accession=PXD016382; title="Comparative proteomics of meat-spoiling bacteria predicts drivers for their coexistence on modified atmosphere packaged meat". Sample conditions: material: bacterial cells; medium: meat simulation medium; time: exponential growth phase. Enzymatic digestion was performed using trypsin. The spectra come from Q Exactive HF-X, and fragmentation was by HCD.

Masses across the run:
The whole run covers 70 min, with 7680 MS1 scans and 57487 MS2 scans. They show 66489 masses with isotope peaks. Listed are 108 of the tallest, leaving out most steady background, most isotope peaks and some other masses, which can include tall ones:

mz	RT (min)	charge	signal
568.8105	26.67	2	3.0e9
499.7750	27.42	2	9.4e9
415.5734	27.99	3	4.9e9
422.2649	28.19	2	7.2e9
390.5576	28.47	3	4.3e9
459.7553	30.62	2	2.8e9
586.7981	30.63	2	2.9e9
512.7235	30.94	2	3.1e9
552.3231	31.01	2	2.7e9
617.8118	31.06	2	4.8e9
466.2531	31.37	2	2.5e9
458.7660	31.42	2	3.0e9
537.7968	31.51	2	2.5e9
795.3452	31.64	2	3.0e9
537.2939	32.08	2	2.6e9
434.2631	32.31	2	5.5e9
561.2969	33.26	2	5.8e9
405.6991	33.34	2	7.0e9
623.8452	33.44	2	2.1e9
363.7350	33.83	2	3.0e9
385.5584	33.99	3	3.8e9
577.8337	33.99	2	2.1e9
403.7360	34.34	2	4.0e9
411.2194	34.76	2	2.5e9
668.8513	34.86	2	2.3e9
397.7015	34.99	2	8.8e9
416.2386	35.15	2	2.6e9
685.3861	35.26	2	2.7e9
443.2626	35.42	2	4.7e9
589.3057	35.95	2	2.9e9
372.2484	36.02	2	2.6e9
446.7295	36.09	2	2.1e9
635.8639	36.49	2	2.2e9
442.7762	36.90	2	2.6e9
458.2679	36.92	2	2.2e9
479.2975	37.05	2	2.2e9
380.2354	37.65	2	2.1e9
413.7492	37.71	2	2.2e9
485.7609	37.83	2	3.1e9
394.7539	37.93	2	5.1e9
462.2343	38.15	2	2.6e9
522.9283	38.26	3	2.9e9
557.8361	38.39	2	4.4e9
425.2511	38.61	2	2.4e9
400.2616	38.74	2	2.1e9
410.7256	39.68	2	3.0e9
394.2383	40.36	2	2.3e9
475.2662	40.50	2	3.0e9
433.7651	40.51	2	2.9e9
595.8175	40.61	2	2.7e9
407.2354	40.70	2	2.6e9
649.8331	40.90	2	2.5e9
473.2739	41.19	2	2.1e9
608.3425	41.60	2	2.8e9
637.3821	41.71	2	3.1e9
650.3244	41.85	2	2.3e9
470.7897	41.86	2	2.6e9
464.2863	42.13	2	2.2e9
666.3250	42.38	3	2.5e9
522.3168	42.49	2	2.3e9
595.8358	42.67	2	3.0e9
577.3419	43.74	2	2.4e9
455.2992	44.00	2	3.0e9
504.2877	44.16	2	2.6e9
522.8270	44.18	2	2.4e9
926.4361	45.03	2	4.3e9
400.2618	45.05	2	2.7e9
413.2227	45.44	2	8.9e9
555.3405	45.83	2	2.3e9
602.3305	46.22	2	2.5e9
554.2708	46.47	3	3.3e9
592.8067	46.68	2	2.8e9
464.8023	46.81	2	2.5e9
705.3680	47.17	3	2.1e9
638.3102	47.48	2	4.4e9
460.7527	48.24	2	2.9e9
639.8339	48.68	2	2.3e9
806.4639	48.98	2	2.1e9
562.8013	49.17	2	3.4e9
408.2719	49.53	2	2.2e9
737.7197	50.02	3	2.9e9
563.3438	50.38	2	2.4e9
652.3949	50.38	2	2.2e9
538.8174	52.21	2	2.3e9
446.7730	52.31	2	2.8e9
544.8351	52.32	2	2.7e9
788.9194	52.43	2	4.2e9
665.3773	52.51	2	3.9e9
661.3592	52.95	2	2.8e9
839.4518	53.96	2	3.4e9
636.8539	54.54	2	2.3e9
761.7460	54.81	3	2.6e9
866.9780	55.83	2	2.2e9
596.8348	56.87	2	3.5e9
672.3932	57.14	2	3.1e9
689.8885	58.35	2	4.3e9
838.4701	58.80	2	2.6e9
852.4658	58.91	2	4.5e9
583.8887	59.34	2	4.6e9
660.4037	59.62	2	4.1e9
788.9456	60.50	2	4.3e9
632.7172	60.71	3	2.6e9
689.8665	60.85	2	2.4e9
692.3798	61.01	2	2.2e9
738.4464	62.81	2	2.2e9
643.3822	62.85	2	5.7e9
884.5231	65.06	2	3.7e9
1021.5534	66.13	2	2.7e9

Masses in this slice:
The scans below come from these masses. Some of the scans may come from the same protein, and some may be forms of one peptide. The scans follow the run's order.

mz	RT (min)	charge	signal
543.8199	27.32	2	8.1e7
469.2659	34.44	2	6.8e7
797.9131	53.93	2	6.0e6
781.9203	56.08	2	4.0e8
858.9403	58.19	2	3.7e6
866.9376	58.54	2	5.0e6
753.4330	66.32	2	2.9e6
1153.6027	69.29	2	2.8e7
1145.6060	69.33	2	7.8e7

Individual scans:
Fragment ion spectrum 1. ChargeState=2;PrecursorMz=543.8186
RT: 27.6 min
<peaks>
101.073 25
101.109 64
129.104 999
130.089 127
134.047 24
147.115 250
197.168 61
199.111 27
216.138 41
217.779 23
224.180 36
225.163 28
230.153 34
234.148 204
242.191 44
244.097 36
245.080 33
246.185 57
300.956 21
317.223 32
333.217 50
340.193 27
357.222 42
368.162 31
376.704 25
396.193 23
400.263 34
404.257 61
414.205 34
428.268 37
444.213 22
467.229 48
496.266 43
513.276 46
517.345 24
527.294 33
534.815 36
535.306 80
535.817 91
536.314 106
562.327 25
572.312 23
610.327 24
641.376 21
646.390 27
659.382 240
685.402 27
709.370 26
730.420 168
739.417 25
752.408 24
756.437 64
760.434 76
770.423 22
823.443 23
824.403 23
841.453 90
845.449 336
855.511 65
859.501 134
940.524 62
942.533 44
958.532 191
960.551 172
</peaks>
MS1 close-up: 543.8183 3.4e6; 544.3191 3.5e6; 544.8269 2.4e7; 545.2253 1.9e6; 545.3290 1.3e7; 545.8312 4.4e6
What each peak is:
y1 +K	147.115
y2 +V	246.185
y3 +A	317.223
y6 +SGT	562.327
y7 +P	659.382
y8 +A	730.420
y9 +D	845.449
y10 +L	958.532
b2 +KL	242.191
b3 +D	357.222
b8	770.423
b9 +A	841.453
b10 +V	940.524
y1-H2O	129.104
y1-NH3	130.089
y4-H2O	400.263
y7-H2O	641.376
b2-H2O	224.180
b2-NH3	225.163
b3-NH3	340.193
b8-H2O	752.408
b8-H2O²⁺	376.704
b9-H2O	823.443
a1	101.109
p-H2O²⁺	534.815
p-NH3²⁺	535.306
internal PSGTA	414.205
internal PSGTAV	513.276
Candidate: KLDAPSGTAVK [99%]
From: 4-hydroxy-tetrahydrodipicolinate reductase (dapB, A0A291KI08)

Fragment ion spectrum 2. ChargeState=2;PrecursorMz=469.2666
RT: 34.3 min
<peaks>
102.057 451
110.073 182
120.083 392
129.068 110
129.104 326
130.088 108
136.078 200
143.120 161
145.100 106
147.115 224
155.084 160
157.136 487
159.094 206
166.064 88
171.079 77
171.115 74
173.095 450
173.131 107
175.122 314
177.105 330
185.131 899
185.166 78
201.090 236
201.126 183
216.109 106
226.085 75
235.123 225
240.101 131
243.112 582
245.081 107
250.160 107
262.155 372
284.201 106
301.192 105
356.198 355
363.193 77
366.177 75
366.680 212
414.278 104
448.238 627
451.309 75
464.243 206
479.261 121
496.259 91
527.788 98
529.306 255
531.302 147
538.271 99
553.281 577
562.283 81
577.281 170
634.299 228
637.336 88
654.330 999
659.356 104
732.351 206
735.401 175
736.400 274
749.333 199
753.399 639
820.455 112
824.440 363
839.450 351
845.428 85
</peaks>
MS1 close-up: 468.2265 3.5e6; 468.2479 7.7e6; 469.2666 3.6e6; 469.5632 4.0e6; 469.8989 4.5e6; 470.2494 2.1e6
What each peak is:
y1 +R	175.122
y4 +YTG	496.259
y5 +G	553.281
y6 +T	654.330
y7 +V	753.399
y8 +A	824.440
b2 +IA	185.131
b3 +V	284.201
a2	157.136
imm Y	136.078
Candidate: IAVTGYTGR [99%]
From: 4-hydroxy-tetrahydrodipicolinate reductase (dapB, A0A291KI08)

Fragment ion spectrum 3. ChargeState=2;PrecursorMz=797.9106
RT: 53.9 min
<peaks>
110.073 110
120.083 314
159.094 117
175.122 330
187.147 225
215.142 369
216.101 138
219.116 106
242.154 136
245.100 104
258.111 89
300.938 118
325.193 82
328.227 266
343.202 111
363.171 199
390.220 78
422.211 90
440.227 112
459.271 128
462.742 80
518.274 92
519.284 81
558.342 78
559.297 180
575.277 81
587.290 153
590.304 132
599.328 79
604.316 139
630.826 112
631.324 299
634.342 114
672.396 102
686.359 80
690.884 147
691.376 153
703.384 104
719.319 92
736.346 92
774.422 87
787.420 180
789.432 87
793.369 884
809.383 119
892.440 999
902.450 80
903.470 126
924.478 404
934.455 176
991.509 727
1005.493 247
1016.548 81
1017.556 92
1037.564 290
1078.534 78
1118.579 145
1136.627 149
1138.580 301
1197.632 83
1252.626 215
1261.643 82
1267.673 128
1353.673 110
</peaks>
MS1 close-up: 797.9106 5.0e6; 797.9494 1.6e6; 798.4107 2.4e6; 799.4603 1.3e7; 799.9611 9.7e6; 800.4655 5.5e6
What each peak is:
y1 +R	175.122
y4 +SAG	390.220
y5 +Q	518.274
y6 +W[Dioxidation]	736.346
y7 +G	793.369
y8 +V	892.440
y9 +V	991.509
y10 +F	1138.580
y11 +N	1252.626
y12 +T	1353.673
b3 +AGI	242.154
b4 +T	343.202
b6 +NF	604.316
b7 +V	703.384
y6-NH3	719.319
b4-H2O	325.193
b6-NH3	587.290
b7-NH3	686.359
internal IT-CO	187.147
internal IT	215.142
internal TN	216.101
internal TNF	363.171
imm F	120.083
imm W	159.094
Candidate: AGITNFVVGW[Dioxidation]QSAGR [90%]
From: Coproporphyrin III ferrochelatase (hemH, A0A2X0R689)

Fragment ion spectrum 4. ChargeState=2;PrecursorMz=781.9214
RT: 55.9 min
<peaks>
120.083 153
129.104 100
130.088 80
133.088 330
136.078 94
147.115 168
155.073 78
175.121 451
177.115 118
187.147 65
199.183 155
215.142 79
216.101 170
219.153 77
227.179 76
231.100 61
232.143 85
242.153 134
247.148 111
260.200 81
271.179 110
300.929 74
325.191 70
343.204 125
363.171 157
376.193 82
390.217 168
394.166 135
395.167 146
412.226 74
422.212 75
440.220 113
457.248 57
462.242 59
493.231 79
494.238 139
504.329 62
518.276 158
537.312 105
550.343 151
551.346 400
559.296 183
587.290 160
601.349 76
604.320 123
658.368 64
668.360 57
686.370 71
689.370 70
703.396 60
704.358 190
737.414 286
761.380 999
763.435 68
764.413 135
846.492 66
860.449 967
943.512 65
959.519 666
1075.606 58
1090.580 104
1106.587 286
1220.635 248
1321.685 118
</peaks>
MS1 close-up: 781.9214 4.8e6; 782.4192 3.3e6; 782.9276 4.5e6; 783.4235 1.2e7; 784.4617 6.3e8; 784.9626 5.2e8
Relative to scan 3, this peptide measures about 31.98 Da lighter. Shared peaks include scan 3's b3, b4, b6, y1, y4 and y5. Moved by the same mass: that scan's y6 to 704.358, y7 to 761.380, y8 to 860.449, y9 to 959.519, y10 to 1106.587.
What each peak is:
y1 +R	175.121
y2 +G	232.143
y4 +SA	390.217
y5 +Q	518.276
y6 +W	704.358
y7 +G	761.380
y8 +V	860.449
y9 +V	959.519
y10 +F	1106.587
y11 +N	1220.635
y12 +T	1321.685
b3 +AGI	242.153
b4 +T	343.204
b5 +N	457.248
b6 +F	604.320
y8-NH3²⁺	422.212
b4-H2O	325.191
b5-NH3	440.220
b6-NH3	587.290
internal IT-CO	187.147
internal IT	215.142
internal TN	216.101
internal FV-CO	219.153
internal FV	247.148
internal TNF	363.171
internal TNFV	462.242
imm F	120.083
Candidate: AGITNFVVGWQSAGR [99%]
From: Coproporphyrin III ferrochelatase (hemH, A0A2X0R689)

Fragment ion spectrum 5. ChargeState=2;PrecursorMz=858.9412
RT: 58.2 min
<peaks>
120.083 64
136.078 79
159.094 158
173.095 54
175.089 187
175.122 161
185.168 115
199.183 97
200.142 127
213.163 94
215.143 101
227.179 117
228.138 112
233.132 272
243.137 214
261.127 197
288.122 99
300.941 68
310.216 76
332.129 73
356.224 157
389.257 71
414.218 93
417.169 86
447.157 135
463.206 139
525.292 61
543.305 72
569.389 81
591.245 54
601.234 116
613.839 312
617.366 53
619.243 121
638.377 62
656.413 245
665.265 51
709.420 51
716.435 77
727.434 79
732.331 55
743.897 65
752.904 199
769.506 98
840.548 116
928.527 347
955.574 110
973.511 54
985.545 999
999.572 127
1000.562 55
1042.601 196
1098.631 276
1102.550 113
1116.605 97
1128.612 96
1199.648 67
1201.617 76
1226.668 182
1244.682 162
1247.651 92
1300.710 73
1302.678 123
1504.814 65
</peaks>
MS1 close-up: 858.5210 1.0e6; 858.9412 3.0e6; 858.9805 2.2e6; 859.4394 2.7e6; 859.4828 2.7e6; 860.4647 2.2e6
What each peak is:
y1 +R	175.122
y3 +LT	389.257
y5 +LD	617.366
y6 +V	716.435
y8 +PD	928.527
y9 +G	985.545
y10 +I	1098.631
y11 +W[Oxidation]	1300.710
b2 +TA	173.095
b3 +D	288.122
b4 +E	417.169
b5 +W[Oxidation]	619.243
b6 +I	732.331
b5-H2O	601.234
a5	591.245
internal DEW[Oxidation]	447.157
imm W	159.094
Candidate: TADEW[Oxidation]IGPDVLDLTR [90%]
From: Coproporphyrin III ferrochelatase (hemH, A0A2X0R689)

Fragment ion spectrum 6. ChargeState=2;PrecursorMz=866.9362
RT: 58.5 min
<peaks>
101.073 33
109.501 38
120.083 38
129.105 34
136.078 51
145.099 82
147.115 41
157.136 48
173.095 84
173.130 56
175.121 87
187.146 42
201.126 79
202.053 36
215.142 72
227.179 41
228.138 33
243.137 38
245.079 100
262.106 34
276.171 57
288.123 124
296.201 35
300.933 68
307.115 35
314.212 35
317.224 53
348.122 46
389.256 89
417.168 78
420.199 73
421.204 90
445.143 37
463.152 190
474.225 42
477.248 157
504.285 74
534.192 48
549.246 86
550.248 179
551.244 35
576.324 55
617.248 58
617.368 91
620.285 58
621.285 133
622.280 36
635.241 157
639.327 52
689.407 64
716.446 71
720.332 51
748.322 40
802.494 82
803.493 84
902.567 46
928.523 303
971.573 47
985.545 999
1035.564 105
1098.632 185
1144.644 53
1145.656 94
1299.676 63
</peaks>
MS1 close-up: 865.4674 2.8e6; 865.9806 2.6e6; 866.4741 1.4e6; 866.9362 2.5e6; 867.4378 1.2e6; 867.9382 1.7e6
Compared with scan 5, the neutral mass is about 15.99 Da heavier. The peaks in common include scan 5's b4, y1, y3, y5, y6, y8, y9 and y10. Moved by the same mass: that scan's b5 to 635.241, b6 to 748.322.
What each peak is:
y1 +R	175.121
y2 +T	276.171
y3 +L	389.256
y4 +D	504.285
y5 +L	617.368
y6 +V	716.446
y8 +PD	928.523
y9 +G	985.545
y10 +I	1098.632
b2 +TA	173.095
b3 +D	288.123
b4 +E	417.168
b5 +W[Dioxidation]	635.241
b6 +I	748.322
y11-NH3	1299.676
a2	145.099
a6	720.332
internal LT-CO	187.146
internal LT	215.142
internal DE	245.079
internal EW[Dioxidation]	348.122
internal DEW[Dioxidation]-H2O	445.143
internal DEW[Dioxidation]	463.152
internal ADEW[Dioxidation]	534.192
Candidate: TADEW[Dioxidation]IGPDVLDLTR [90%]
From: Coproporphyrin III ferrochelatase (hemH, A0A2X0R689)

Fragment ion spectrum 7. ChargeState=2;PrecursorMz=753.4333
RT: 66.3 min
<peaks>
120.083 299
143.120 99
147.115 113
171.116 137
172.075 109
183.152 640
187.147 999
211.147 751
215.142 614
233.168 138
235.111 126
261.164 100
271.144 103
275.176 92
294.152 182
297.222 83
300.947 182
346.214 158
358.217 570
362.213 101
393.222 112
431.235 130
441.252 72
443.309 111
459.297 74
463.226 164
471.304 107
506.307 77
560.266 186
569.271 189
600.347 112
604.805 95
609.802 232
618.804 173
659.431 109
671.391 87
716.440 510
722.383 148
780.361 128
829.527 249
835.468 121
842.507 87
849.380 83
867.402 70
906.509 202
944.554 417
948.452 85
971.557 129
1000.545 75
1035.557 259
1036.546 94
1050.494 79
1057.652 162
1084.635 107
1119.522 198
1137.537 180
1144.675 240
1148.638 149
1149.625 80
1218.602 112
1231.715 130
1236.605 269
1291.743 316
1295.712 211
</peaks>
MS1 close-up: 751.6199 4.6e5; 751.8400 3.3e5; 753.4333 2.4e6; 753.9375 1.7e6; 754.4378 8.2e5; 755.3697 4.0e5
What each peak is:
y1 +K	147.115
y2 +M[Oxidation]	294.152
y3 +V	393.222
y4 +I	506.307
y6 +TD	722.383
y7 +L	835.468
y8 +A	906.509
y9 +E	1035.557
y10 +I	1148.638
y11 +F	1295.712
b2 +PL	211.147
b3 +F	358.217
b4 +I	471.304
b5 +E	600.347
b6 +A	671.391
b9 +LTD	1000.545
y8-CH4SO	842.507
y9-CH4SO	971.557
y10-CH4SO	1084.635
y11-CH4SO	1231.715
a2	183.152
a4	443.309
imm F	120.083
Candidate: PLFIEALTDIVM[Oxidation]K [99%]
From: Coproporphyrin III ferrochelatase (hemH, A0A2X0R689)

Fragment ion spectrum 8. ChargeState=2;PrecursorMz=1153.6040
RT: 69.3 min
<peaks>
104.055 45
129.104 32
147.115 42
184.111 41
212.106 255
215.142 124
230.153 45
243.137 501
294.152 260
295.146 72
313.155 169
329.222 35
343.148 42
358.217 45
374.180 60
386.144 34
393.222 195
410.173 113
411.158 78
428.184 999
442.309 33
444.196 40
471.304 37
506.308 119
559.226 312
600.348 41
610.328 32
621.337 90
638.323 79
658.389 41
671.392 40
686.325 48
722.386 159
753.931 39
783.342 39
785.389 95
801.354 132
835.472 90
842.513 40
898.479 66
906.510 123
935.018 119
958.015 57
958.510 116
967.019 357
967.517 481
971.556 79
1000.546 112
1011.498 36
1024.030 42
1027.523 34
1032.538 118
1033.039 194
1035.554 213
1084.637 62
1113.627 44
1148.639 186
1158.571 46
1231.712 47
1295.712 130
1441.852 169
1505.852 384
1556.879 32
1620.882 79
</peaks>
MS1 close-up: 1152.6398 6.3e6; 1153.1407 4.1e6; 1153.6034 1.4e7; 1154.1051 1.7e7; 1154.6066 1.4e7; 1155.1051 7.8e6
Relative to scan 7, the neutral mass is about 800.34 Da heavier. The peaks in common include scan 7's y3, y4, y6, y7, y8, y9, y10 and y11. Shifted by that mass: that scan's b2 to 1011.498 (b9 here), b3 to 1158.571 (b10 here).
What each peak is:
y1 +K	147.115
y2 +M[Oxidation]	294.152
y3 +V	393.222
y4 +I	506.308
y5 +D	621.337
y6 +T	722.386
y7 +L	835.472
y8 +A	906.510
y9 +E	1035.554
y10 +I	1148.639
y11 +F	1295.712
y13 +PL	1505.852
y14 +D	1620.882
y17²⁺ +PNT	967.019
y18²⁺ +M	1032.538
b2 +LE	243.137
b3 +M	374.180
b6 +PNT	686.325
b7 +D	801.354
b9 +PL	1011.498
b10 +F	1158.571
y1-H2O	129.104
y2-CH4SO	230.153
y3-CH4SO	329.222
y4-CH4SO	442.309
y6-CH4SO	658.389
y8-CH4SO	842.513
y9-CH4SO	971.556
y10-CH4SO	1084.637
y11-CH4SO	1231.712
y13-CH4SO	1441.852
y14-CH4SO	1556.879
y17-CH4SO²⁺	935.018
y17-H2O²⁺	958.015
y17-NH3²⁺	958.510
y18-NH3²⁺	1024.030
b7-H2O	783.342
a2	215.142
internal PN-CO	184.111
internal PN	212.106
internal PNT-H2O	295.146
internal PNT	313.155
internal MPN	343.148
internal PLF	358.217
internal PNTD	428.184
internal MPNT	444.196
internal PLFI	471.304
internal PLFIE	600.348
internal PNTDPL	638.323
imm M	104.055
y17²⁺+i	967.517
y18²⁺+i	1033.039
Candidate: LEMPNTDPLFIEALTDIVM[Oxidation]K [99%]
From: Coproporphyrin III ferrochelatase (hemH, A0A2X0R689)

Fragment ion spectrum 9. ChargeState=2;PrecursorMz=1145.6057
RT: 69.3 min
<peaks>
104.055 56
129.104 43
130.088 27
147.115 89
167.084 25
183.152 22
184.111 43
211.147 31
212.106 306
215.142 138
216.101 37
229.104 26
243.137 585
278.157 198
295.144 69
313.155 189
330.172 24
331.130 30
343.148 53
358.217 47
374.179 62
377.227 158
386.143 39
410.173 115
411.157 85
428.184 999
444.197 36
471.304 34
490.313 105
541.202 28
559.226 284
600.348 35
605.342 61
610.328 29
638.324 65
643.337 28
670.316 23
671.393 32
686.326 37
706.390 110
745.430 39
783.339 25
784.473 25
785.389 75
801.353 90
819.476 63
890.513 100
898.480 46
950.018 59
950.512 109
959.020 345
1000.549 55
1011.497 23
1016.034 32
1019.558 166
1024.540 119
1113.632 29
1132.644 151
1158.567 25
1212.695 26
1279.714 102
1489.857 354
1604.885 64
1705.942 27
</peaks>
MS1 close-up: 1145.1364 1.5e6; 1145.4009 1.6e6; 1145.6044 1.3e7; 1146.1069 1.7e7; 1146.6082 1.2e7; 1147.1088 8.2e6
Relative to scan 8, this peptide measures about 16.00 Da lighter. Recurring here: scan 8's b2, b3, b6, b7, b9, b10 and y1. Shifted by that mass: scan 8's y2 to 278.157, y3 to 377.227, y4 to 490.313, y5 to 605.342, y6 to 706.390.
What each peak is:
y1 +K	147.115
y2 +M	278.157
y3 +V	377.227
y4 +I	490.313
y5 +D	605.342
y6 +T	706.390
y7 +L	819.476
y8 +A	890.513
y9 +E	1019.558
y10 +I	1132.644
y11 +F	1279.714
y13 +PL	1489.857
y13²⁺	745.430
y14 +D	1604.885
y15 +T	1705.942
y17²⁺ +PN	959.020
y18²⁺ +M	1024.540
b2 +LE	243.137
b3 +M	374.179
b6 +PNT	686.326
b7 +D	801.353
b9 +PL	1011.497
b10 +F	1158.567
y1-H2O	129.104
y1-NH3	130.088
y17-H2O²⁺	950.018
y17-NH3²⁺	950.512
y18-NH3²⁺	1016.034
b7-H2O	783.339
a2	215.142
internal PL-CO	183.152
internal PN-CO	184.111
internal PL	211.147
internal PN	212.106
internal NT	216.101
internal MP	229.104
internal PNT-H2O	295.144
internal PNT	313.155
internal LTD	330.172
internal NTD	331.130
internal MPN	343.148
internal PLF	358.217
internal PNTD	428.184
internal MPNT	444.197
internal PLFI	471.304
internal PLFIE	600.348
internal PNTDPL	638.324
imm M	104.055
Candidate: LEMPNTDPLFIEALTDIVMK [99%]
From: Coproporphyrin III ferrochelatase (hemH, A0A2X0R689)

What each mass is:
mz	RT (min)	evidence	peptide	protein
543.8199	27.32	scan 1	KLDAPSGTAVK	dapB
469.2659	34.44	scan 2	IAVTGYTGR	dapB
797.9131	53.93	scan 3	AGITNFVVGW[Dioxidation]QSAGR	hemH
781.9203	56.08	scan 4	AGITNFVVGWQSAGR	hemH
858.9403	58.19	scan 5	TADEW[Oxidation]IGPDVLDLTR	hemH
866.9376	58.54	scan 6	TADEW[Dioxidation]IGPDVLDLTR	hemH
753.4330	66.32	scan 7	PLFIEALTDIVM[Oxidation]K	hemH
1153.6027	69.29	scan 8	LEMPNTDPLFIEALTDIVM[Oxidation]K	hemH
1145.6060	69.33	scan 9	LEMPNTDPLFIEALTDIVMK	hemH

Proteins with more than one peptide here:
- Scans 1 and 2: 2 peptides of 4-hydroxy-tetrahydrodipicolinate reductase (dapB, A0A291KI08). These scans cover residues 7-15 and 160-170 of its 267 residues.
- Scans 3, 4, 5, 6, 7, 8 and 9: 4 peptides of Coproporphyrin III ferrochelatase (hemH, A0A2X0R689). These scans cover residues 210-239 and 285-304 of its 310 residues.